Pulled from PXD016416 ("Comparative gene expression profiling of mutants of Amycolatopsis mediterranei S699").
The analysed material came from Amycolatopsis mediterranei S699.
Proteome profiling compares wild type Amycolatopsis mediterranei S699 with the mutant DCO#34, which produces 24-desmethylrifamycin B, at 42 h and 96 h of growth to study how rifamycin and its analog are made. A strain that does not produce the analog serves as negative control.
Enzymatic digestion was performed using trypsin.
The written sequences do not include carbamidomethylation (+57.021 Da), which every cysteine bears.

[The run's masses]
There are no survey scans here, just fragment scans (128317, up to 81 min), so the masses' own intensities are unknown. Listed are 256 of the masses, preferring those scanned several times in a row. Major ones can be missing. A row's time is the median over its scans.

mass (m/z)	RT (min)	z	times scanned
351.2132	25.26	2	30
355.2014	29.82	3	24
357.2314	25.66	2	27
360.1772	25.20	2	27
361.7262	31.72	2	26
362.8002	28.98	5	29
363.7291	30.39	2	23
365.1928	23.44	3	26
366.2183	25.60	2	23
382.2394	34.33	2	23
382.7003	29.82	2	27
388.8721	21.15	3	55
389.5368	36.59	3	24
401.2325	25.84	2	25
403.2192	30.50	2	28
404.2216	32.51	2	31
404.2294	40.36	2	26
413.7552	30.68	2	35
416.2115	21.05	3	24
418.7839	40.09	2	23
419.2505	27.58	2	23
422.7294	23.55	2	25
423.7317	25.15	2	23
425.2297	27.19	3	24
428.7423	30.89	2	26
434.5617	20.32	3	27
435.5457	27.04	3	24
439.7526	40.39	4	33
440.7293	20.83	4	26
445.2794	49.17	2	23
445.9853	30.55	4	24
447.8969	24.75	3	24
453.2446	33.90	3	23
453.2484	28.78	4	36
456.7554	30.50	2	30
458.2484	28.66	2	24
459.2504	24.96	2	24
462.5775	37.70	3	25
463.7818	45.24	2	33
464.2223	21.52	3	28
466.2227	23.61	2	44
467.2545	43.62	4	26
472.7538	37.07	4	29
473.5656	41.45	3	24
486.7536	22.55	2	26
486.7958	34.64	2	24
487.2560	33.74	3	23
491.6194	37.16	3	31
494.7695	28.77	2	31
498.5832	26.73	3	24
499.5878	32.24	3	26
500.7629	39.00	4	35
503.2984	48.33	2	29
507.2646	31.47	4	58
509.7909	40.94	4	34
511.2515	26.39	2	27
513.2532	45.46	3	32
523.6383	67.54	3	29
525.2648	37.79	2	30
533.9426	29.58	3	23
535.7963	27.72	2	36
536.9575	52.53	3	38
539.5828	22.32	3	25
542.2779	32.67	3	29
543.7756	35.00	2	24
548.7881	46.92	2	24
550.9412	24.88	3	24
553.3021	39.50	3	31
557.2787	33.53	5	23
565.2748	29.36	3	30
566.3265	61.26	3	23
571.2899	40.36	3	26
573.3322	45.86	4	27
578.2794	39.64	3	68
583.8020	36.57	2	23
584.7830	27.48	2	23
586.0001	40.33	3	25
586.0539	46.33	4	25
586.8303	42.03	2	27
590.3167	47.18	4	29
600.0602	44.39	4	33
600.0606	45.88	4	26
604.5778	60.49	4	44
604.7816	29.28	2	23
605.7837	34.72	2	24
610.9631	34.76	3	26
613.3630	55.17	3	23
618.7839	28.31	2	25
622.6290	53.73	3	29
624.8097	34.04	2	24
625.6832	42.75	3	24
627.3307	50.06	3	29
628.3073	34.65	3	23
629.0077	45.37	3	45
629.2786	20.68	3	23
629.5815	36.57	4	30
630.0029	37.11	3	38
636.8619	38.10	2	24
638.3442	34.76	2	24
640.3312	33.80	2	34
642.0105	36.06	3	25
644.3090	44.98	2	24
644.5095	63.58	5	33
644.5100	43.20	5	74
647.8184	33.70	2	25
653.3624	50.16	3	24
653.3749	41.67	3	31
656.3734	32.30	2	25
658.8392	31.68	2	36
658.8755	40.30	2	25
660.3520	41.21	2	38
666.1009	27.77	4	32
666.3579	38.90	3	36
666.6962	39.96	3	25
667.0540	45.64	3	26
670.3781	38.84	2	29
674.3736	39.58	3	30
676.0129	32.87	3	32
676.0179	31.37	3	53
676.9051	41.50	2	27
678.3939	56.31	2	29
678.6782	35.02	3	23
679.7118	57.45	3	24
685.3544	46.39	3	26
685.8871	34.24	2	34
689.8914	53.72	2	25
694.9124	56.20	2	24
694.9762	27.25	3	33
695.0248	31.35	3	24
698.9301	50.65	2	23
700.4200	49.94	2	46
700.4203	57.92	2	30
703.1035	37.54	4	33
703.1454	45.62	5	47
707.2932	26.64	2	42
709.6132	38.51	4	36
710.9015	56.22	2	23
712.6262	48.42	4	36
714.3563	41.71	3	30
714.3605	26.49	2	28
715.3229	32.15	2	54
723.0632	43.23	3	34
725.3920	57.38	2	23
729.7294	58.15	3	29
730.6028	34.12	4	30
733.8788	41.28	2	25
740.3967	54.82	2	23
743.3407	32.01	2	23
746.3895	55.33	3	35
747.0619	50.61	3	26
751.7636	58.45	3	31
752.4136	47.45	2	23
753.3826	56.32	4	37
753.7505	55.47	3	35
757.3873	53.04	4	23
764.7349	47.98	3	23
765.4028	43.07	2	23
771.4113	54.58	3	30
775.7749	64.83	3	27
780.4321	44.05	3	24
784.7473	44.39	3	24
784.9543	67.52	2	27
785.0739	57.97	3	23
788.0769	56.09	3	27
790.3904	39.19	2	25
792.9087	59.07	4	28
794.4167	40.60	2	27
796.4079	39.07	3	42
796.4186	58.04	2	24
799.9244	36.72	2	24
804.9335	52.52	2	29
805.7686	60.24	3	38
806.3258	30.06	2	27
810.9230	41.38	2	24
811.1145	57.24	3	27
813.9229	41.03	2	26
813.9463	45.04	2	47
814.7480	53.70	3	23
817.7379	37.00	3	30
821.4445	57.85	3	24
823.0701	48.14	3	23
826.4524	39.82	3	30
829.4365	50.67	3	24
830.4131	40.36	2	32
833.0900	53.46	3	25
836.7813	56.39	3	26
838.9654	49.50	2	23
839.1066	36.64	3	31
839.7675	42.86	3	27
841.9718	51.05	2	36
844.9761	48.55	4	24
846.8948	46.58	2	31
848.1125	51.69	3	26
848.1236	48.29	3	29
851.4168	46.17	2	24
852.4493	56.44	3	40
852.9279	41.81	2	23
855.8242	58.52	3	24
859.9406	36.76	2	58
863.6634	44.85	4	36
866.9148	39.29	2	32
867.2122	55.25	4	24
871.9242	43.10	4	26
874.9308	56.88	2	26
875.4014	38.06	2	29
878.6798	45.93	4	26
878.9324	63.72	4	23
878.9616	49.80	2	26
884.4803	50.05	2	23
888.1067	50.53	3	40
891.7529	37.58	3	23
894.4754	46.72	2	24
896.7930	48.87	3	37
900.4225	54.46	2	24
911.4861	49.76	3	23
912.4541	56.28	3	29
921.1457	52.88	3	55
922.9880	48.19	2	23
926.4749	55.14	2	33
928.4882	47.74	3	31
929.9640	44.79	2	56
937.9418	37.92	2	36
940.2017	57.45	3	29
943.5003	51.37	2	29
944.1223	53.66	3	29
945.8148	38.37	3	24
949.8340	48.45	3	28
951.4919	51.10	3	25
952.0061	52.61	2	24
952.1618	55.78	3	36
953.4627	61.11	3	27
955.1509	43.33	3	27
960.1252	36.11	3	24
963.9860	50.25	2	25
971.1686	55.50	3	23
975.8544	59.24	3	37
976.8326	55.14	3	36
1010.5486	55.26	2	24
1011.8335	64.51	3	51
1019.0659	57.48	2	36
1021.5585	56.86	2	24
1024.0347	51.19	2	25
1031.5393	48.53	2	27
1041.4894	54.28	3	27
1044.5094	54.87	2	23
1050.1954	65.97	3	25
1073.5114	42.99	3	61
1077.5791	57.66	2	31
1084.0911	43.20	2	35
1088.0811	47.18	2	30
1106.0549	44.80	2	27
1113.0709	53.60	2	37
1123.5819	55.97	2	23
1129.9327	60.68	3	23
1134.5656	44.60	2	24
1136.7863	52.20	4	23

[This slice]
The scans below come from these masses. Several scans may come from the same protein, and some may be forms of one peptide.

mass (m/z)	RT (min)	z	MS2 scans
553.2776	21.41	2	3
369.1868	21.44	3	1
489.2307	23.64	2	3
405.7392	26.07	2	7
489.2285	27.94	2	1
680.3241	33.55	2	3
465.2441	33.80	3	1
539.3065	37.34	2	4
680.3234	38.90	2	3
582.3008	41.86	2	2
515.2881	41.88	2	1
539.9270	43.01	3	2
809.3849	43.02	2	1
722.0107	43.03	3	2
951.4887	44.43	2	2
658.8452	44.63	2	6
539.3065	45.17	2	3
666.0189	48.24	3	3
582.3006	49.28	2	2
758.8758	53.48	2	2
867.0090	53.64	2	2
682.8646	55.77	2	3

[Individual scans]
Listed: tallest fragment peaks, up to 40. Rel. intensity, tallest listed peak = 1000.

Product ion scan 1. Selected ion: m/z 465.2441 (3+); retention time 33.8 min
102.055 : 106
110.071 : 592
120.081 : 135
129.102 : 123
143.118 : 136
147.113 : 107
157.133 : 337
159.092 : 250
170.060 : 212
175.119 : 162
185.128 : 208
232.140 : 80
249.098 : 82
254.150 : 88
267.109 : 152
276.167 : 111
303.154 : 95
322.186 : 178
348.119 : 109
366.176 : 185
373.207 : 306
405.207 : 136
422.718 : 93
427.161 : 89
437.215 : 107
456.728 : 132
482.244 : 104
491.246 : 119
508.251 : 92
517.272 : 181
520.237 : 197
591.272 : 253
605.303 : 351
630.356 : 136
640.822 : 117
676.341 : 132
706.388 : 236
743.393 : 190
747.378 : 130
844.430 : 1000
Fragment assignments: 175.12 y1 +R | 322.19 y2 +F | 508.25 y4 +GE | 605.30 y5 +P | 303.15 y5²⁺ | 676.34 y6 +A | 747.38 y7 +A | 844.43 y8 +P | 422.72 y8²⁺ | 491.25 y9²⁺ +H | 640.82 y12²⁺ +AVE | 185.13 b2 +LA | 482.24 y9-H2O²⁺ | 157.13 a2 | 249.10 int EH-H2O | 267.11 int EH | 366.18 int VEH | 437.22 int AVEH | 102.06 Imm-E | 110.07 Imm-H | 120.08 Imm-F
Best match: LAVEHPAAPGEFR
P(correct): 99%
Probable second peptide in the scan: ALLHAAEVADETR, 3+, precursor 465.91. Ions: 276.17 y2 | 405.21 y3 | 520.24 y4 | 591.27 y5 | 706.39 b7

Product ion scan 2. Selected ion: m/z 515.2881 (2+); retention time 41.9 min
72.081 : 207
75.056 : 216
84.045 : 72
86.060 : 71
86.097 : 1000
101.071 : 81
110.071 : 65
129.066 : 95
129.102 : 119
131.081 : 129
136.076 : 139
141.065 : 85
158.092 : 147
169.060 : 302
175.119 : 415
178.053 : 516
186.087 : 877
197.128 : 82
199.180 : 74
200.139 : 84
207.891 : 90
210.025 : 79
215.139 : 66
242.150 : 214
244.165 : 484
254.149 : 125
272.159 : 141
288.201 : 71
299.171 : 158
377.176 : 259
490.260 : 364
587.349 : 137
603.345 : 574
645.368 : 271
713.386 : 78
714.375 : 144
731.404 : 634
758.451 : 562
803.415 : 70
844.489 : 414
Fragment assignments: 175.12 y1 +R | 377.18 y3 +SD | 490.26 y4 +I | 603.35 y5 +L | 731.40 y6 +Q | 844.49 y7 +I | 186.09 b2 +GQ | 299.17 b3 +I | 713.39 y6-H2O | 714.38 y6-NH3 | 169.06 b2-NH3 | 158.09 a2 | 242.15 int QI | 84.05 Imm-Q-NH3 | 86.10 Imm-L/I | 101.07 Imm-Q
Best match: GQIQLISDR
P(correct): 99%

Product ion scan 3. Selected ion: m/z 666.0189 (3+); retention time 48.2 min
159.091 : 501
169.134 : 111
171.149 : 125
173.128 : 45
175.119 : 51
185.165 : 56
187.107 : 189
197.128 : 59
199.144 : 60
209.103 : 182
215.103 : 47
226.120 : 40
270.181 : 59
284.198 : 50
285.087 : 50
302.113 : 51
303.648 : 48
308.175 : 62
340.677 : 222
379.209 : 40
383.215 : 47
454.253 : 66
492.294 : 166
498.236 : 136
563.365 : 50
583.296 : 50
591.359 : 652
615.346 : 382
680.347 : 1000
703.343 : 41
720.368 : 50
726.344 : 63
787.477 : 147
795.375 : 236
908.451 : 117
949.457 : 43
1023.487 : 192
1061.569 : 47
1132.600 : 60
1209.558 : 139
Fragment assignments: 175.12 y1 +R | 383.22 y3 +HA | 454.25 y4 +A | 583.30 y5 +E | 680.35 y6 +P | 340.68 y6²⁺ | 795.38 y7 +D | 908.45 y8 +L | 1023.49 y9 +D | 1209.56 y10 +W | 703.34 y12²⁺ +PV | 209.10 b2 +AH | 379.21 b4 +GL | 492.29 b5 +L | 591.36 b6 +V | 787.48 b8 +PV | 563.37 a6 | 169.13 int VP-CO | 197.13 int VP | 284.20 int GLL | 302.11 int WD | 498.24 int PVWD | 726.34 int PVWDLD | 159.09 Imm-W
Best match: AHGLLVPVWDLDPEAHAR
P(correct): 99%

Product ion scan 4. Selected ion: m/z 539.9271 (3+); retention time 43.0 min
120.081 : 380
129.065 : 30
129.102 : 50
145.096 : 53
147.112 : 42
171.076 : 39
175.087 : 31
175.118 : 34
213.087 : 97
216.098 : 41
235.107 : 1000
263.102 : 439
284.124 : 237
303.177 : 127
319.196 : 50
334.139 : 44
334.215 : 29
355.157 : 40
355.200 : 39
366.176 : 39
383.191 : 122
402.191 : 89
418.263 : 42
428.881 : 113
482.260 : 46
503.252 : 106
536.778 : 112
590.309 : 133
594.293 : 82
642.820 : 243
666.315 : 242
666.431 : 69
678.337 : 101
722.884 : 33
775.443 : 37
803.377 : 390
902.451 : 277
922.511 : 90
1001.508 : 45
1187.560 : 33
Fragment assignments: 175.12 y1 +R | 303.18 y2 +Q | 503.25 y4 +AE | 666.32 y5 +Y | 803.38 y6 +H | 402.19 y6²⁺ | 902.45 y7 +V | 1001.51 y8 +V | 536.78 y9²⁺ +A | 594.29 y10²⁺ +D | 642.82 y11²⁺ +P | 428.88 y11³⁺ | 678.34 y12²⁺ +A | 263.10 b2 +DF | 334.14 b3 +A | 235.11 a2 | 213.09 int PD | 284.12 int APD | 383.19 int PDAV | 482.26 int PDAVV | 120.08 Imm-F
Best match: DFAPDAVVHYAEQR
P(correct): 99%

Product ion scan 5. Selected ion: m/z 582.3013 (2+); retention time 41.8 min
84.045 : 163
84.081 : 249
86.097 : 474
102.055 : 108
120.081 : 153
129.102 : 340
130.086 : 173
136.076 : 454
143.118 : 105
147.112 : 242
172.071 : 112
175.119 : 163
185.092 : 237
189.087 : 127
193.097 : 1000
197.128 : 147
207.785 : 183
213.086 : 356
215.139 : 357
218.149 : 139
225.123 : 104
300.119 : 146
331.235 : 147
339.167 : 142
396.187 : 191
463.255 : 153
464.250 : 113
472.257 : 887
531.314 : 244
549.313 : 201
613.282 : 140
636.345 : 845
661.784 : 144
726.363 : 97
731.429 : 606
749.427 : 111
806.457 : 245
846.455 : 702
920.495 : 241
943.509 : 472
Fragment assignments: 147.11 y1 +K | 218.15 y2 +A | 331.24 y3 +L | 531.31 y5 +AE | 731.43 y7 +SL | 846.46 y8 +D | 943.51 y9 +P | 472.26 y9²⁺ | 129.10 y1-H2O | 130.09 y1-NH3 | 463.26 y9-H2O²⁺ | 193.10 a2 | 185.09 int PD-CO | 213.09 int PD | 300.12 int PDS | 613.28 int PDSLAE | 84.05 Imm-E-H2O | 84.08 Imm-K-NH3 | 86.10 Imm-L/I | 102.06 Imm-E | 136.08 Imm-Y
Best match: GYPDSLAELAK
P(correct): 99%
Probable second peptide in the scan: ELNGISGAVFR, 2+, precursor 581.81. Ions: 175.12 y1 | 549.31 y5 | 636.35 y6 | 749.43 y7 | 920.50 y9

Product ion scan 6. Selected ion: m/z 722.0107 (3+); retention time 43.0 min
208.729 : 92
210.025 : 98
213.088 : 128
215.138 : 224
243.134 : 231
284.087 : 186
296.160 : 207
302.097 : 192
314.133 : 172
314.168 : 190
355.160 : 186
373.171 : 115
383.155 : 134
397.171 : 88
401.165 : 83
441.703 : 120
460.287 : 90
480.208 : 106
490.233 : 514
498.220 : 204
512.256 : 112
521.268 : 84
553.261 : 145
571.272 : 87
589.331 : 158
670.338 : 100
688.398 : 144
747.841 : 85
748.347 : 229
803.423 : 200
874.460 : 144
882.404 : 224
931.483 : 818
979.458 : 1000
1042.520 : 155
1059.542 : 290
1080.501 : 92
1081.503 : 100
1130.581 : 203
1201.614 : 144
Fragment assignments: 512.26 y4 | 441.70 y8²⁺ | 979.46 y9 +P | 490.23 y9²⁺ | 1080.50 y10 +T | 747.84 y14²⁺ | 302.10 b3 +EGD | 401.17 b4 +V | 571.27 b6 +LG | 670.34 b7 +V | 284.09 b3-H2O | 383.16 b4-H2O | 553.26 b6-H2O | 373.17 a4 | 296.16 int TPP | 314.13 int PDT | 1081.50 y10+i
Best match: EGDVLGVPDTTTPPSADEHAR
P(correct): 90%
Probable second peptide in the scan: ELAAQGADVEATIR, 2+, precursor 722.37. Ions: 243.13 b2 | 314.17 b3 | 460.29 y4 | 589.33 y5 | 688.40 y6 | 803.42 y7 | 874.46 y8 | 931.48 y9 | 1059.54 y10 | 1130.58 y11 | 1201.61 y12

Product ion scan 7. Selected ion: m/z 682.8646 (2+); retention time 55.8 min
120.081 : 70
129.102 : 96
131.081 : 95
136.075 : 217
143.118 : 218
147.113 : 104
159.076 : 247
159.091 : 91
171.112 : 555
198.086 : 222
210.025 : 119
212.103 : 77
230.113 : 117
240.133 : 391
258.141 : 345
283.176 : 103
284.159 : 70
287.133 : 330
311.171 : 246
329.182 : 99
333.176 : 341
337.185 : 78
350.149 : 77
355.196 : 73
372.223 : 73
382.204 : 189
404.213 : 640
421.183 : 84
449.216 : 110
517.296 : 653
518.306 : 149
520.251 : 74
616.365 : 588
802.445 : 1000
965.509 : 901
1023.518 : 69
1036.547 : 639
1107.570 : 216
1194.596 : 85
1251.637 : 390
Fragment assignments: 147.11 y1 +K | 333.18 y3 +GE | 404.21 y4 +A | 517.30 y5 +L | 616.37 y6 +V | 802.45 y7 +W | 965.51 y8 +Y | 1036.55 y9 +A | 1107.57 y10 +A | 1251.64 y12 +GS | 171.11 b2 +LG | 258.14 b3 +S | 329.18 b4 +A | 129.10 y1-H2O | 240.13 b3-H2O | 311.17 b4-H2O | 382.20 b5-H2O | 143.12 a2 | 131.08 int SA-CO | 159.08 int SA | 212.10 int SAA-H2O | 230.11 int SAA | 287.13 int GSAA | 350.15 int YW | 421.18 int AYW | 449.22 int YWV | 520.25 int AYWV | 136.08 Imm-Y | 159.09 Imm-W
Best match: LGSAAYWVLAGEK
P(correct): 99%

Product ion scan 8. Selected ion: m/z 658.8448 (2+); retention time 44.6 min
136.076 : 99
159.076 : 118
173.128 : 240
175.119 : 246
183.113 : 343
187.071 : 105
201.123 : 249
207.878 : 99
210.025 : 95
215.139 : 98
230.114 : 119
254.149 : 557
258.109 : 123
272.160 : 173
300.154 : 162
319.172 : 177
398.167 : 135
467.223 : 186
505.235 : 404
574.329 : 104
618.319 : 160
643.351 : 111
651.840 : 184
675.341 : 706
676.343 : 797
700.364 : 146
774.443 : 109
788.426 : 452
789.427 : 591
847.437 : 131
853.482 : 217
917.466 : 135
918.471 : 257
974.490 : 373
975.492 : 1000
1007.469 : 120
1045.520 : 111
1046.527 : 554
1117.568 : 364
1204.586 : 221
Fragment assignments: 175.12 y1 +R | 319.17 y3 +GS | 505.24 y5 +GE | 618.32 y6 +L | 675.34 y7 +G | 788.43 y8 +L | 917.47 y9 +E | 974.49 y10 +G | 1045.52 y11 +A | 201.12 b2 +LS | 272.16 b3 +A | 183.11 b2-H2O | 254.15 b3-H2O | 173.13 a2 | 159.08 int SA | 187.07 int GE | 230.11 int SAA | 258.11 int AGE | 300.15 int GEL
Best match: LSAAGELGLGEGSR
P(correct): 99%

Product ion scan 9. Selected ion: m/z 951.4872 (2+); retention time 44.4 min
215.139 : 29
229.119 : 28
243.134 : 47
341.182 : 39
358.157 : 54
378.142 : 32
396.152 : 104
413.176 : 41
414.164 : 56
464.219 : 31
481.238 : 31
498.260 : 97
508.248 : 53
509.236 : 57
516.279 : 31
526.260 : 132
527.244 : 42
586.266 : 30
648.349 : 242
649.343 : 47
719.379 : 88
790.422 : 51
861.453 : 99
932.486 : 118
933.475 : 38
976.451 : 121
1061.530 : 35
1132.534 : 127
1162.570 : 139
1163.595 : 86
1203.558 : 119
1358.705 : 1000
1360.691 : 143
Fragment assignments: 648.35 y6 | 719.38 y7 +A | 790.42 y8 +A | 861.45 y9 +A | 932.49 y10 +A | 1061.53 y11 +E | 1162.57 y12 +T | 1358.71 y14 +PV | 413.18 b5-H2O | 414.16 b5-NH3 | 526.26 b6-H2O | 527.24 b6-NH3
Best match: NGTTGLPVTEAAAAPFTAGR
P(correct): 90%

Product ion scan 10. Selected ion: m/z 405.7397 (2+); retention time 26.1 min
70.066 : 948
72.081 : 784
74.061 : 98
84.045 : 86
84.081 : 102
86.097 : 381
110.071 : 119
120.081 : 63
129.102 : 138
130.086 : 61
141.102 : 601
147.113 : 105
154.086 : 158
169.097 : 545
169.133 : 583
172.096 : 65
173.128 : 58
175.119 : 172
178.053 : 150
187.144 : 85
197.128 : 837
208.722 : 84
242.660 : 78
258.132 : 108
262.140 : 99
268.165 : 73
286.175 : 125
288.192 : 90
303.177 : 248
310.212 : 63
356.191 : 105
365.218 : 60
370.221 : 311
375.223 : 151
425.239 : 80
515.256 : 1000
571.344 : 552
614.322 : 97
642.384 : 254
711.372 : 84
Fragment assignments: 147.11 y1 +K | 262.14 y2 +D | 375.22 y3 +I | 571.34 y5 +PV | 286.18 y5²⁺ | 642.38 y6 +A | 370.22 y7²⁺ +P | 169.10 b2 +AP | 129.10 y1-H2O | 130.09 y1-NH3 | 141.10 a2 | 169.13 int PV-CO | 197.13 int PV | 268.17 int APV | 310.21 int PVI | 365.22 int PAPV | 425.24 int PVID | 70.07 Imm-P | 72.08 Imm-V | 84.08 Imm-K-NH3 | 86.10 Imm-L/I
Best match: APAPVIDK
P(correct): 99%

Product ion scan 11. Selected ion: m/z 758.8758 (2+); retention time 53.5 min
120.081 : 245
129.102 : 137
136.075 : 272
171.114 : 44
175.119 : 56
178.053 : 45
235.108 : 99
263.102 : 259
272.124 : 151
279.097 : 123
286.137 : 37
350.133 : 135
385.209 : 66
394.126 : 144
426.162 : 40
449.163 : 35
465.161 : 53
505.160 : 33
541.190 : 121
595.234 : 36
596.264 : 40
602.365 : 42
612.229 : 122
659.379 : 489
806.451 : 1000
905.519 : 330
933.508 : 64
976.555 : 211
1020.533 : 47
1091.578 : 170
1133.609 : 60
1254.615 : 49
Fragment assignments: 175.12 y1 +R | 602.37 y5 | 659.38 y6 +G | 806.45 y7 +F | 905.52 y8 +V | 976.56 y9 +A | 1091.58 y10 +D | 263.10 b2 +FD | 426.16 b3 +Y | 541.19 b4 +D | 612.23 b5 +A | 235.11 a2 | 171.11 int AV | 279.10 int DY | 286.14 int DAV | 350.13 int YDA | 394.13 int DYD | 465.16 int DYDA | 120.08 Imm-F | 136.08 Imm-Y
Best match: FDYDAVFGTVLNR
P(correct): 99%

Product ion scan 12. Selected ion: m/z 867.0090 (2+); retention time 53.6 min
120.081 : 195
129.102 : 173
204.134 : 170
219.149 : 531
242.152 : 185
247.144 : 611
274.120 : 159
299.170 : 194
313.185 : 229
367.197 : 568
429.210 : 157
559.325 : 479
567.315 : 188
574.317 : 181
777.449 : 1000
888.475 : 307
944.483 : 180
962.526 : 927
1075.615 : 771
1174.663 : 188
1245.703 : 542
Fragment assignments: 204.13 y2 +GK | 367.20 y3 +Y | 567.32 y5 +TV | 777.45 y7 +PL | 962.53 y9 +GQ | 1075.62 y10 +L | 1174.66 y11 +V | 1245.70 y12 +A | 247.14 b2 +FV | 559.33 b5 +IQA | 129.10 y1-H2O | 888.48 y8-NH3 | 219.15 a2 | 242.15 int IQ | 299.17 int QAV | 313.19 int IQA | 120.08 Imm-F
Best match: FVIQAVLGQPLTVYGK
P(correct): 90%

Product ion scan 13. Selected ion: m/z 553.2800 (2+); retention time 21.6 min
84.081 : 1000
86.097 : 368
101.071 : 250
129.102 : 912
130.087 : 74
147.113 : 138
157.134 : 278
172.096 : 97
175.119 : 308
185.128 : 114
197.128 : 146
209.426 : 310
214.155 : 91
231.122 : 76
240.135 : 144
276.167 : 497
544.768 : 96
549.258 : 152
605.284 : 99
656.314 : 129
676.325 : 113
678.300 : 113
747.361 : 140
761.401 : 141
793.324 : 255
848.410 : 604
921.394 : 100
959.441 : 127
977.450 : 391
Fragment assignments: 175.12 y1 +R | 605.28 y5 | 676.33 y6 +A | 747.36 y7 +A | 848.41 y8 +T | 977.45 y9 +E | 959.44 y9-H2O | 240.14 b2-H2O | 544.77 p-NH3²⁺ | 84.08 Imm-K-NH3 | 86.10 Imm-L/I
Best match: KETAASDIDR
P(correct): 99%

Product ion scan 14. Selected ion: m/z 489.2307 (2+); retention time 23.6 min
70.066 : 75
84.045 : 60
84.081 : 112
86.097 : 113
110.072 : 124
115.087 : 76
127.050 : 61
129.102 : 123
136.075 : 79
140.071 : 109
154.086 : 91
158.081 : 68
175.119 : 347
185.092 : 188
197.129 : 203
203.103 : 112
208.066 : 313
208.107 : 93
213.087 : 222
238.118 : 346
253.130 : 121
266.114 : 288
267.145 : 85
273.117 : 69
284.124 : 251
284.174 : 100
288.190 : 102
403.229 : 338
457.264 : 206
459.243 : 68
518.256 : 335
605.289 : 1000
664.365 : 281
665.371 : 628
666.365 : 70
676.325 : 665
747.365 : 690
Compared with scan 13, the neutral mass is about 128.10 Da lighter. Shared peaks include that scan's y1, y5, y6 and y7.
Fragment assignments: 175.12 y1 +R | 403.23 y3 +ID | 518.26 y4 +D | 605.29 y5 +S | 676.33 y6 +A | 747.37 y7 +A | 273.12 y2-NH3 | 213.09 b2-H2O | 284.12 b3-H2O | 203.10 a2 | 84.05 Imm-E-H2O | 86.10 Imm-L/I
Best match: ETAASDIDR
P(correct): 60%
Next best: ETAASDLDR (35%)
Leucine and isoleucine cannot be told apart here.

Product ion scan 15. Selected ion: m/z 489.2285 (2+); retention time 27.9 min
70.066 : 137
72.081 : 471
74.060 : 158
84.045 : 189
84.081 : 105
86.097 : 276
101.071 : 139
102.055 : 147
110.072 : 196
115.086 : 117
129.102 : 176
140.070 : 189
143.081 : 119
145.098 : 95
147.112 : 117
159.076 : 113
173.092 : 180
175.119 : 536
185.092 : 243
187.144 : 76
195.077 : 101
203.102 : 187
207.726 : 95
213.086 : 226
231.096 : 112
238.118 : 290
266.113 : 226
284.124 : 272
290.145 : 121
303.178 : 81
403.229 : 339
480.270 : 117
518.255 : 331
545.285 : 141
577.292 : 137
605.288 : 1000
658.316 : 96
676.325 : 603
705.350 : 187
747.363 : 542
Relative to scan 13, the neutral mass is about 128.10 Da lighter. The peaks in common include that scan's y1, y5, y6 and y7.
Fragment assignments: 175.12 y1 +R | 290.15 y2 +D | 403.23 y3 +I | 518.26 y4 +D | 605.29 y5 +S | 676.33 y6 +A | 747.36 y7 +A | 231.10 b2 +ET | 658.32 y6-H2O | 213.09 b2-H2O | 284.12 b3-H2O | 102.06 a1 | 203.10 a2 | 115.09 int AA-CO | 143.08 int AA | 145.10 int TA-CO | 159.08 int AS | 173.09 int TA | 74.06 Imm-T | 84.05 Imm-E-H2O | 86.10 Imm-L/I
Best match: ETAASDIDR
P(correct): 60%
Next best: ETAASDLDR (35%)
Leucine and isoleucine cannot be told apart here.

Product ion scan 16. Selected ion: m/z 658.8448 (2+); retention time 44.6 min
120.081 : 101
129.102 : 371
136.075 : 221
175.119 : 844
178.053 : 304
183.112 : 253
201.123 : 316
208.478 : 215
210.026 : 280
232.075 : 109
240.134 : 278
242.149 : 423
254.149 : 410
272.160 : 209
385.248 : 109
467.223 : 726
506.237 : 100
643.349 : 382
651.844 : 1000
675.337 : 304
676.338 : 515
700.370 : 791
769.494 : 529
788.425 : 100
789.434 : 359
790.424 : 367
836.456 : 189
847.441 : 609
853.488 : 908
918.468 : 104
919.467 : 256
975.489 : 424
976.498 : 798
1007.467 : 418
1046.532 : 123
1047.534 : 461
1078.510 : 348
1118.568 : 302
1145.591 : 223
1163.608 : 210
Same precursor as scan 8 and at about the same time. Shared peaks include scan 8's b2, b3, y1, y7 and y8.
Fragment assignments: 175.12 y1 +R | 675.34 y7 | 788.43 y8 +L | 201.12 b2 +LS | 272.16 b3 +A | 183.11 b2-H2O | 254.15 b3-H2O
Best match: LSAAGELGLGEGSR
P(correct): 90%

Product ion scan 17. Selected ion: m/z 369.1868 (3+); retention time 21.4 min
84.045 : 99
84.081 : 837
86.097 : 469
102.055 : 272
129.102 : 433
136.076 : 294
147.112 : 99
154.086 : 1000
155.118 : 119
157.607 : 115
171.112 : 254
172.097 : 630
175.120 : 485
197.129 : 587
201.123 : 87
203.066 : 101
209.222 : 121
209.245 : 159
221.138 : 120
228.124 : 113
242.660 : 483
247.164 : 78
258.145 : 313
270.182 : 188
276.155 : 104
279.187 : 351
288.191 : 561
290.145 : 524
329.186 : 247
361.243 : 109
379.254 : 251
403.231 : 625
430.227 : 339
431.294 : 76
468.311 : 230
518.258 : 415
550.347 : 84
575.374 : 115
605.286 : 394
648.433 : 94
Fragment assignments: 175.12 y1 +R | 290.15 y2 +D | 403.23 y3 +I | 518.26 y4 +D | 605.29 y5 +S | 258.15 b2 +KE | 430.23 b4 +TA | 84.05 Imm-E-H2O | 84.08 Imm-K-NH3 | 86.10 Imm-L/I | 102.06 Imm-E
Best match: KETAASDIDR
P(correct): 99%

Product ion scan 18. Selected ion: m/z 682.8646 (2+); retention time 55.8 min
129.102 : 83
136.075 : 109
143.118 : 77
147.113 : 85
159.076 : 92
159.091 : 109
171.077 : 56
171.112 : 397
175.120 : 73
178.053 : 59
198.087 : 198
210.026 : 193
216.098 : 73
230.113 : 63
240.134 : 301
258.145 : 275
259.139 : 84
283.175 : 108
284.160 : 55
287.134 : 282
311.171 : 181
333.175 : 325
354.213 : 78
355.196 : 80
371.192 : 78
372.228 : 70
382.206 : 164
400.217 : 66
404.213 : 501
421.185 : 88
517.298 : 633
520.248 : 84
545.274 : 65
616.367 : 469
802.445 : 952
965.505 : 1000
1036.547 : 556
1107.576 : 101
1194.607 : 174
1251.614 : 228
Same precursor as scan 7 and at about the same time. Recurring here: that scan's y3, y4, y5, y6, y7, y8, y9 and y10.
Fragment assignments: 147.11 y1 +K | 333.18 y3 +GE | 404.21 y4 +A | 517.30 y5 +L | 616.37 y6 +V | 802.45 y7 +W | 965.51 y8 +Y | 1036.55 y9 +A | 1107.58 y10 +A | 1194.61 y11 +S | 171.11 b2 +LG | 258.15 b3 +S | 400.22 b5 +AA | 129.10 y1-H2O | 240.13 b3-H2O | 311.17 b4-H2O | 382.21 b5-H2O | 545.27 b6-H2O | 143.12 a2 | 159.08 int SA | 198.09 int GSA-H2O | 216.10 int GSA | 230.11 int SAA | 287.13 int GSAA | 371.19 int LAGE | 421.19 int AYW | 136.08 Imm-Y | 159.09 Imm-W
Best match: LGSAAYWVLAGEK
P(correct): 99%

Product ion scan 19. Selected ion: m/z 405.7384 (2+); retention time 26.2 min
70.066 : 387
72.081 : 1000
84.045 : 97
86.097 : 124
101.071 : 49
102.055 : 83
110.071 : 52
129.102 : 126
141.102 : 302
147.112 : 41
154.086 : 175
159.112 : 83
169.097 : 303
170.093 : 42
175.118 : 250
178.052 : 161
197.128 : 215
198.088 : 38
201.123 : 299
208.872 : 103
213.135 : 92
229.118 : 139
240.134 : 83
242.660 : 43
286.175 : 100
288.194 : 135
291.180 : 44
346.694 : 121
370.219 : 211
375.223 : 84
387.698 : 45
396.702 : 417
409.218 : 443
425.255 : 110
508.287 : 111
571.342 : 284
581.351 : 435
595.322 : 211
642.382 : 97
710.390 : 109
The same precursor as scan 10 and at about the same time. Recurring here: that scan's b2, y1, y3, y5, y5²⁺, y6 and y7²⁺.
Fragment assignments: 147.11 y1 +K | 375.22 y3 +ID | 571.34 y5 +PV | 286.18 y5²⁺ | 642.38 y6 +A | 370.22 y7²⁺ +P | 169.10 b2 +AP | 240.13 b3 +A | 129.10 y1-H2O | 141.10 a2 | 197.13 int PV | 201.12 int ID-CO | 229.12 int ID | 70.07 Imm-P | 72.08 Imm-V | 86.10 Imm-L/I
Best match: APAPVIDK
P(correct): 98%

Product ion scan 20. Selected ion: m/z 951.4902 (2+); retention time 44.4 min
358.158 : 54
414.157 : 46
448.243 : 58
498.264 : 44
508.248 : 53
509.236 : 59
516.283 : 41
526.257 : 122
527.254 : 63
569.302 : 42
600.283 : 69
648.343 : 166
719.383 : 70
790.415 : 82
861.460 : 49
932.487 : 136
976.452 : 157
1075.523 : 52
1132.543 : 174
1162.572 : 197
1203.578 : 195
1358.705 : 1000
Same precursor as scan 9 and at about the same time. Recurring here: scan 9's y6, y7, y8, y9, y10, y12 and y14.
Fragment assignments: 648.34 y6 | 719.38 y7 +A | 790.42 y8 +A | 861.46 y9 +A | 932.49 y10 +A | 1162.57 y12 +TE | 1358.71 y14 +PV | 414.16 b5-NH3 | 526.26 b6-H2O | 527.25 b6-NH3
Best match: NGTTGLPVTEAAAAPFTAGR
P(correct): 90%

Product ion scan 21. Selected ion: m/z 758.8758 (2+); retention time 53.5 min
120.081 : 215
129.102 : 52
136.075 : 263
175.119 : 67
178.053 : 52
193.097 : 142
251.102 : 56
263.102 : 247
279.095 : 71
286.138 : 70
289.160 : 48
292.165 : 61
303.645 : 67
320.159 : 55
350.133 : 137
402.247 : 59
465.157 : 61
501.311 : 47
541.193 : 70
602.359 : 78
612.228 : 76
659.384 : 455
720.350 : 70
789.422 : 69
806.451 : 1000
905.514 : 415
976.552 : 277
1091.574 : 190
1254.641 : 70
Same precursor as scan 11 and at about the same time. The peaks in common include scan 11's b5, y1, y5, y6, y7, y8, y9 and y10.
Fragment assignments: 175.12 y1 +R | 289.16 y2 +N | 402.25 y3 +L | 501.31 y4 +V | 602.36 y5 +T | 659.38 y6 +G | 806.45 y7 +F | 905.51 y8 +V | 976.55 y9 +A | 1091.57 y10 +D | 1254.64 y11 +Y | 263.10 b2 +FD | 541.19 b4 +YD | 612.23 b5 +A | 789.42 y7-NH3 | 251.10 int DY-CO | 279.10 int DY | 286.14 int DAV | 350.13 int YDA | 465.16 int DYDA | 120.08 Imm-F | 136.08 Imm-Y
Best match: FDYDAVFGTVLNR
P(correct): 99%

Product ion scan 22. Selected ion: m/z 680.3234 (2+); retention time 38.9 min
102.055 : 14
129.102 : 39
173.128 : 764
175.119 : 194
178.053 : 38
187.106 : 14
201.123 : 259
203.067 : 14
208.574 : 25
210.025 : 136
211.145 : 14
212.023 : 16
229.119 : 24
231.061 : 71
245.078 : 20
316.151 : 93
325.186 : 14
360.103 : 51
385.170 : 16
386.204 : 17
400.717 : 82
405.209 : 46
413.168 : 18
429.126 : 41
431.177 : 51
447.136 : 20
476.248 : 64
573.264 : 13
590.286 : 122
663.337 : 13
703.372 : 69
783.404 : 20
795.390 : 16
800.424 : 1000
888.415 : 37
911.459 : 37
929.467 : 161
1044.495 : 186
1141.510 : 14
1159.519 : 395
Fragment assignments: 175.12 y1 +R | 405.21 y3 +TE | 476.25 y4 +A | 590.29 y5 +N | 703.37 y6 +L | 800.42 y7 +P | 400.72 y7²⁺ | 929.47 y8 +E | 1044.50 y9 +D | 1159.52 y10 +D | 201.12 b2 +SL | 316.15 b3 +D | 431.18 b4 +D | 573.26 y5-NH3 | 783.40 y7-NH3 | 911.46 y8-H2O | 1141.51 y10-H2O | 413.17 b4-H2O | 173.13 a2 | 203.07 int DD-CO | 211.15 int PL | 229.12 int LD | 231.06 int DD | 245.08 int DE | 325.19 int PLN | 360.10 int DDE | 102.06 Imm-E
Best match: SLDDEPLNATER
P(correct): 99%

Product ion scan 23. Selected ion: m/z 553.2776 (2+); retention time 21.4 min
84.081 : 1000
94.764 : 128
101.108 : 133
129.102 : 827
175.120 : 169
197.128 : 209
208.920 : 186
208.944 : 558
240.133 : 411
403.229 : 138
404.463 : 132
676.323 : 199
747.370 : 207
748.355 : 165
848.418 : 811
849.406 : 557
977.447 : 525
Same precursor as scan 13 and at about the same time. Shared peaks include that scan's y1, y6, y7, y8 and y9.
Fragment assignments: 175.12 y1 +R | 403.23 y3 +ID | 676.32 y6 +ASD | 747.37 y7 +A | 848.42 y8 +T | 977.45 y9 +E | 240.13 b2-H2O | 101.11 a1 | 84.08 Imm-K-NH3
Best match: KETAASDIDR
P(correct): 99%

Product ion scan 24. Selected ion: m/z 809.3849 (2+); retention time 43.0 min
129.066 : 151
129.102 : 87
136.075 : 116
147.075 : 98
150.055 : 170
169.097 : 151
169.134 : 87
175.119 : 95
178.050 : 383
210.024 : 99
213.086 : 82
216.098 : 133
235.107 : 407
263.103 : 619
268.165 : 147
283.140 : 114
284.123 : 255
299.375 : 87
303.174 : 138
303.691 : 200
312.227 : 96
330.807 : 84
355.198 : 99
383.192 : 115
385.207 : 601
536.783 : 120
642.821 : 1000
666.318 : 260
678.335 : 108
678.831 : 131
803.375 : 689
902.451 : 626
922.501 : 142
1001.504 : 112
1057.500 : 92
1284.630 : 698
Same neutral mass as scan 4, at another charge and at about the same time. The peaks in common include scan 4's y2, y5, y6, y7, y8, y9²⁺, y11²⁺ and y12²⁺.
Fragment assignments: 175.12 y1 +R | 303.17 y2 +Q | 666.32 y5 +YAE | 803.38 y6 +H | 902.45 y7 +V | 1001.50 y8 +V | 536.78 y9²⁺ +A | 1284.63 y11 +PD | 642.82 y11²⁺ | 678.34 y12²⁺ +A | 263.10 b2 +DF | 235.11 a2 | 169.10 int AP | 213.09 int PD | 284.12 int APD | 383.19 int PDAV | 385.21 int DAVV | 136.08 Imm-Y | 678.83 y12²⁺+i
Best match: DFAPDAVVHYAEQR
P(correct): 99%

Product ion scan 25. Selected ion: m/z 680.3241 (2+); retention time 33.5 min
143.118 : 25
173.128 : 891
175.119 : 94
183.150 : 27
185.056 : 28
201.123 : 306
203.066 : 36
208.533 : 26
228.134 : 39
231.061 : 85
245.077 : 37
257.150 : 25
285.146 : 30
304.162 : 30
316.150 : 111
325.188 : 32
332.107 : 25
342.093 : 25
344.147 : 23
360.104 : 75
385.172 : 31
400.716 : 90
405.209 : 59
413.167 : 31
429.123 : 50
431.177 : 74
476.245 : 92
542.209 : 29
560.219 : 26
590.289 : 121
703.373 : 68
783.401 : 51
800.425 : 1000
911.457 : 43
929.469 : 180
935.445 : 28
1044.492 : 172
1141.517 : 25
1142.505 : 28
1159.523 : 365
The same precursor as scan 22, but 5 min earlier. The peaks in common include scan 22's y4, y5, y6, y7, y7²⁺, y8, y9 and y10.
Fragment assignments: 175.12 y1 +R | 304.16 y2 +E | 405.21 y3 +T | 476.25 y4 +A | 590.29 y5 +N | 703.37 y6 +L | 800.43 y7 +P | 400.72 y7²⁺ | 929.47 y8 +E | 1044.49 y9 +D | 1159.52 y10 +D | 201.12 b2 +SL | 316.15 b3 +D | 431.18 b4 +D | 560.22 b5 +E | 783.40 y7-NH3 | 911.46 y8-H2O | 1141.52 y10-H2O | 1142.51 y10-NH3 | 413.17 b4-H2O | 542.21 b5-H2O | 173.13 a2 | 203.07 int DD-CO | 228.13 int LN | 231.06 int DD | 245.08 int DE | 325.19 int PLN | 342.09 int DDE-H2O | 344.15 int LDD | 360.10 int DDE
Best match: SLDDEPLNATER
P(correct): 99%

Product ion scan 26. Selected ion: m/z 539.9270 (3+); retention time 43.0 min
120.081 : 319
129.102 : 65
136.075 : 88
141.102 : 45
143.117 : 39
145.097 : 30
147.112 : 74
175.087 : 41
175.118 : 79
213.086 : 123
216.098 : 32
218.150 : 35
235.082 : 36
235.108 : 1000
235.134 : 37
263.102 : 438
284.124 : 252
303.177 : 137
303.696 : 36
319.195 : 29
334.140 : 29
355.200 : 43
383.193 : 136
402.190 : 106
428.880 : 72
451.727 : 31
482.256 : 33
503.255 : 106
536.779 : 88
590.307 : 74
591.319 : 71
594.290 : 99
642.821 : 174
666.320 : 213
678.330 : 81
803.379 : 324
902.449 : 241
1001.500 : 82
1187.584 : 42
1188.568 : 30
Same precursor as scan 4 and at about the same time. The peaks in common include scan 4's y6²⁺, y7, y8, y9²⁺, y10²⁺, y11²⁺, y11³⁺ and y12²⁺.
Fragment assignments: 175.12 y1 +R | 303.18 y2 +Q | 503.26 y4 +AE | 666.32 y5 +Y | 803.38 y6 +H | 402.19 y6²⁺ | 902.45 y7 +V | 451.73 y7²⁺ | 1001.50 y8 +V | 536.78 y9²⁺ +A | 1187.58 y10 +D | 594.29 y10²⁺ | 642.82 y11²⁺ +P | 428.88 y11³⁺ | 678.33 y12²⁺ +A | 263.10 b2 +DF | 334.14 b3 +A | 235.11 a2 | 213.09 int PD | 284.12 int APD | 383.19 int PDAV | 482.26 int PDAVV | 120.08 Imm-F | 136.08 Imm-Y
Best match: DFAPDAVVHYAEQR
P(correct): 99%

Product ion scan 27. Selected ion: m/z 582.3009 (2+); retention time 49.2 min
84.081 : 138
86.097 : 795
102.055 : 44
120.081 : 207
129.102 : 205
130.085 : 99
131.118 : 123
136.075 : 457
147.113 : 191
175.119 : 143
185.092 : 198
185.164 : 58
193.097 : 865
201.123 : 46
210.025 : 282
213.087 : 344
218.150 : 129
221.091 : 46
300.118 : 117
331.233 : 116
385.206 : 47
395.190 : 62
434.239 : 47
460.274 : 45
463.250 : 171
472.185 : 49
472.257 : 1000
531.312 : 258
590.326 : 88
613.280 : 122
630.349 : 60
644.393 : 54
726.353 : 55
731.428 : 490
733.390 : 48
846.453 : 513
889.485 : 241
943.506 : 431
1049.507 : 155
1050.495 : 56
Same precursor as scan 5, but 7 min later. Shared peaks include that scan's y1, y2, y3, y5, y7, y8, y9 and y9²⁺.
Fragment assignments: 147.11 y1 +K | 218.15 y2 +A | 331.23 y3 +L | 460.27 y4 +E | 531.31 y5 +A | 644.39 y6 +L | 731.43 y7 +S | 846.45 y8 +D | 943.51 y9 +P | 472.26 y9²⁺ | 221.09 b2 +GY | 129.10 y1-H2O | 130.09 y1-NH3 | 201.12 y2-NH3 | 463.25 y9-H2O²⁺ | 193.10 a2 | 185.09 int PD-CO | 213.09 int PD | 300.12 int PDS | 385.21 int AELA | 613.28 int PDSLAE | 84.08 Imm-K-NH3 | 86.10 Imm-L/I | 102.06 Imm-E | 136.08 Imm-Y
Best match: GYPDSLAELAK
P(correct): 99%

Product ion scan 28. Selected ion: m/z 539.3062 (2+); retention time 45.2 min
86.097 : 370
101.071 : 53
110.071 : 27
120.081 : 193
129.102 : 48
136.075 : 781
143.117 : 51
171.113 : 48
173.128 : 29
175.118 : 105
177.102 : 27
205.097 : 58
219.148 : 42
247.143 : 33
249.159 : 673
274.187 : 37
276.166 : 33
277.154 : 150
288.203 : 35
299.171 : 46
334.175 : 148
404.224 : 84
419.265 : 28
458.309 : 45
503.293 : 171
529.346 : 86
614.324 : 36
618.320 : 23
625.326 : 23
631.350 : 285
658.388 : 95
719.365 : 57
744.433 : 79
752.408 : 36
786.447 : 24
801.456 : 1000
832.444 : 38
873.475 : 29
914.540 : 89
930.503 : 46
Fragment assignments: 175.12 y1 +R | 276.17 y2 +T | 404.22 y3 +Q | 503.29 y4 +V | 631.35 y5 +Q | 744.43 y6 +L | 801.46 y7 +G | 914.54 y8 +L | 277.15 b2 +YL | 334.18 b3 +G | 614.32 y5-NH3 | 249.16 a2 | 143.12 int LG-CO | 171.11 int LG | 299.17 int GLQ | 86.10 Imm-L/I | 101.07 Imm-Q | 136.08 Imm-Y
Best match: YLGLQVQTR
P(correct): 99%
Probable second peptide in the scan: FGSQEAGLLR, 2+, precursor 539.29. Ions: 205.10 b2 | 288.20 y2 | 458.31 y4 | 529.35 y5 | 658.39 y6 | 786.45 y7 | 873.48 y8 | 930.50 y9

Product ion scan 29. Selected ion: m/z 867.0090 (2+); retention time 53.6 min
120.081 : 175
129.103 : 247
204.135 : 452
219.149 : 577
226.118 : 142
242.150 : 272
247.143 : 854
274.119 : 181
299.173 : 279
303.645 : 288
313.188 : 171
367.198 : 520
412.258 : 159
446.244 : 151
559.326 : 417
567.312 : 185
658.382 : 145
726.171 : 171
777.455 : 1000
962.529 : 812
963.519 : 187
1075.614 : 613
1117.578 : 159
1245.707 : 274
The same precursor as scan 12 and at about the same time. Recurring here: that scan's b5, y2, y3, y5, y7, y9, y10 and y12.
Fragment assignments: 204.14 y2 +GK | 367.20 y3 +Y | 567.31 y5 +TV | 777.46 y7 +PL | 962.53 y9 +GQ | 1075.61 y10 +L | 1245.71 y12 +AV | 247.14 b2 +FV | 559.33 b5 +IQA | 658.38 b6 +V | 129.10 y1-H2O | 219.15 a2 | 226.12 int QP | 242.15 int IQ | 299.17 int QAV | 313.19 int IQA | 412.26 int VIQA | 120.08 Imm-F
Best match: FVIQAVLGQPLTVYGK
P(correct): 90%

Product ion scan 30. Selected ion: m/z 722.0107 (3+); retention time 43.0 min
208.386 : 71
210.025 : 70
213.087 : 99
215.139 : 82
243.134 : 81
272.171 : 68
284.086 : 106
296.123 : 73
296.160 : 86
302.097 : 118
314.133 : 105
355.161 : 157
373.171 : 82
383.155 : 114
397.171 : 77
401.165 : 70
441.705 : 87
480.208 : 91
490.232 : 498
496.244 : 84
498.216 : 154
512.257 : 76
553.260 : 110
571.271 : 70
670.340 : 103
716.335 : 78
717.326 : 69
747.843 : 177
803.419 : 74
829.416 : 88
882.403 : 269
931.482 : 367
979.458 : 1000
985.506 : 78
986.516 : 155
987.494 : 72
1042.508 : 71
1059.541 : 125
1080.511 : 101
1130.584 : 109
The same precursor as scan 6 and at about the same time. Recurring here: that scan's b6, b7, y4, y8²⁺, y9, y9²⁺, y10 and y14²⁺.
Fragment assignments: 512.26 y4 | 441.71 y8²⁺ | 979.46 y9 +P | 490.23 y9²⁺ | 1080.51 y10 +T | 747.84 y14²⁺ | 302.10 b3 +EGD | 401.17 b4 +V | 571.27 b6 +LG | 670.34 b7 +V | 284.09 b3-H2O | 383.16 b4-H2O | 496.24 b5-H2O | 553.26 b6-H2O | 373.17 a4 | 716.34 p-NH3³⁺ | 213.09 int PD | 296.12 int PDT-H2O | 296.16 int TPP | 314.13 int PDT
Best match: EGDVLGVPDTTTPPSADEHAR
P(correct): 90%
Probable second peptide in the scan: ELAAQGADVEATIR, 2+, precursor 722.37. Ions: 243.13 b2 | 803.42 y7 | 931.48 y9 | 1059.54 y10 | 1130.58 y11

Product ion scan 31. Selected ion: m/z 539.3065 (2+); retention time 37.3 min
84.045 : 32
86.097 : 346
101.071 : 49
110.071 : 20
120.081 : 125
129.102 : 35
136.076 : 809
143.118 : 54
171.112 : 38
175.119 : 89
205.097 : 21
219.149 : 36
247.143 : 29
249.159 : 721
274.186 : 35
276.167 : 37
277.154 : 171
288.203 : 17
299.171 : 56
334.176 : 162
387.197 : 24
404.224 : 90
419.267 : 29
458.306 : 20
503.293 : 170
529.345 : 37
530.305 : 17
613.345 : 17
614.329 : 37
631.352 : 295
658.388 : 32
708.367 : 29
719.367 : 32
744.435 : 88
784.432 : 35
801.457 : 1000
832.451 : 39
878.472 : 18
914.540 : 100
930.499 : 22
The same precursor as scan 28, but 8 min earlier. The peaks in common include that scan's y1, y2, y3, y4, y5, y6, y7 and y8.
Fragment assignments: 175.12 y1 +R | 276.17 y2 +T | 404.22 y3 +Q | 503.29 y4 +V | 631.35 y5 +Q | 744.44 y6 +L | 801.46 y7 +G | 914.54 y8 +L | 277.15 b2 +YL | 334.18 b3 +G | 387.20 y3-NH3 | 613.35 y5-H2O | 614.33 y5-NH3 | 784.43 b7-H2O | 249.16 a2 | 530.31 p-H2O²⁺ | 143.12 int LG-CO | 171.11 int LG | 299.17 int GLQ | 84.05 Imm-Q-NH3 | 86.10 Imm-L/I | 101.07 Imm-Q | 136.08 Imm-Y
Best match: YLGLQVQTR
P(correct): 99%
Probable second peptide in the scan: FGSQEAGLLR, 2+, precursor 539.29. Ions: 205.10 b2 | 288.20 y2 | 458.31 y4 | 529.35 y5 | 658.39 y6 | 930.50 y9

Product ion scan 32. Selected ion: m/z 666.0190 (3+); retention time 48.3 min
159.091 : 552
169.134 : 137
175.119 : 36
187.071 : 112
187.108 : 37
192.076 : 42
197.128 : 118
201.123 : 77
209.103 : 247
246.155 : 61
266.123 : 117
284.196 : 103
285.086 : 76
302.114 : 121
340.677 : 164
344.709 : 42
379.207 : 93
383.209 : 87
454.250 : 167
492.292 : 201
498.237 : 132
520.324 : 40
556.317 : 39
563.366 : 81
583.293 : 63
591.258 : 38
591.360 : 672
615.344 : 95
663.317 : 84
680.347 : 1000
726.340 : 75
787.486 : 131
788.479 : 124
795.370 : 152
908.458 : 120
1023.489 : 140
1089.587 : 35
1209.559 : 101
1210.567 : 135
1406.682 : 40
Same precursor as scan 3 and at about the same time. Shared peaks include that scan's y4, y5, y6, y6²⁺, y7, y8, y9 and y10.
Fragment assignments: 175.12 y1 +R | 246.16 y2 +A | 383.21 y3 +H | 454.25 y4 +A | 583.29 y5 +E | 680.35 y6 +P | 340.68 y6²⁺ | 795.37 y7 +D | 908.46 y8 +L | 1023.49 y9 +D | 1209.56 y10 +W | 209.10 b2 +AH | 266.12 b3 +G | 379.21 b4 +L | 492.29 b5 +L | 591.36 b6 +V | 344.71 b7²⁺ +P | 787.49 b8 +V | 663.32 y6-NH3 | 563.37 a6 | 169.13 int VP-CO | 197.13 int VP | 284.20 int GLL | 302.11 int WD | 498.24 int PVWD | 726.34 int PVWDLD | 159.09 Imm-W | 1210.57 y10+i
Best match: AHGLLVPVWDLDPEAHAR
P(correct): 99%

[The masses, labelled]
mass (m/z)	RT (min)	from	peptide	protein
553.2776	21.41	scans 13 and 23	KETAASDIDR	valS
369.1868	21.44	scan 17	KETAASDIDR	valS
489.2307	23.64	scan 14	ETAASDIDR (I or L uncertain)	valS
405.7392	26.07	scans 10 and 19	APAPVIDK	valS
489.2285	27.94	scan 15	ETAASDIDR (I or L uncertain)	valS
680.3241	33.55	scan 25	SLDDEPLNATER	DUF5926 domain-containing protein (A0A9R0NQA6)
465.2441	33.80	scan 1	LAVEHPAAPGEFR	UDP-sulfoquinovose synthase (A0A9R0NZK8)
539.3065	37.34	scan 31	YLGLQVQTR	DUF5926 domain-containing protein (A0A9R0NQA6)
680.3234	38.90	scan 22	SLDDEPLNATER	DUF5926 domain-containing protein (A0A9R0NQA6)
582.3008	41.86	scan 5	GYPDSLAELAK	egtC
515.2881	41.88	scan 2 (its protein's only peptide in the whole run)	GQIQLISDR	Type VII secretion protein EccB (A0A9R0U653) (rests on one peptide)
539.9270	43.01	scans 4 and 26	DFAPDAVVHYAEQR	UDP-sulfoquinovose synthase (A0A9R0NZK8)
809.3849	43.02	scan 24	DFAPDAVVHYAEQR	UDP-sulfoquinovose synthase (A0A9R0NZK8)
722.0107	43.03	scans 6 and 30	EGDVLGVPDTTTPPSADEHAR	DUF5926 domain-containing protein (A0A9R0NQA6)
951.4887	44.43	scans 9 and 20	NGTTGLPVTEAAAAPFTAGR	egtC
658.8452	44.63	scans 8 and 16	LSAAGELGLGEGSR	DUF5926 domain-containing protein (A0A9R0NQA6)
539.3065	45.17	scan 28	YLGLQVQTR	DUF5926 domain-containing protein (A0A9R0NQA6)
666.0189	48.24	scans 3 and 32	AHGLLVPVWDLDPEAHAR	DUF5926 domain-containing protein (A0A9R0NQA6)
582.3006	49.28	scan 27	GYPDSLAELAK	egtC
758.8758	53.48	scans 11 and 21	FDYDAVFGTVLNR	UDP-sulfoquinovose synthase (A0A9R0NZK8)
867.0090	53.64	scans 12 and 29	FVIQAVLGQPLTVYGK	UDP-sulfoquinovose synthase (A0A9R0NZK8)
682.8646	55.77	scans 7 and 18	LGSAAYWVLAGEK	DUF5926 domain-containing protein (A0A9R0NQA6)

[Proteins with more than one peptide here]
- Scans 1, 4, 11, 12, 21, 24, 26 and 29: 4 peptides of UDP-sulfoquinovose synthase (RAM_25350, A0A9R0NZK8). These scans cover residues 87-100, 229-257 and 276-288 of its 384 residues.
- Scans 3, 6, 7, 8, 16, 18, 22, 25, 28, 30, 31 and 32: 6 peptides of DUF5926 domain-containing protein (RAM_00730, A0A9R0NQA6). These scans cover residues 81-89, 109-129, 179-191, 212-225, 232-249 and 268-279 of its 293 residues.
- Scans 5, 9, 20 and 27: 2 peptides of Gamma-glutamyl-hercynylcysteine sulfoxide hydrolase (egtC, A0A9R0UAC6). These scans cover residues 91-110 and 121-131 of its 251 residues.
- Scans 10, 13, 14, 15, 17, 19 and 23: 3 peptides of Valine--tRNA ligase (valS, A0A9R0UC02). These scans cover residues 841-848 and 853-862 of its 873 residues.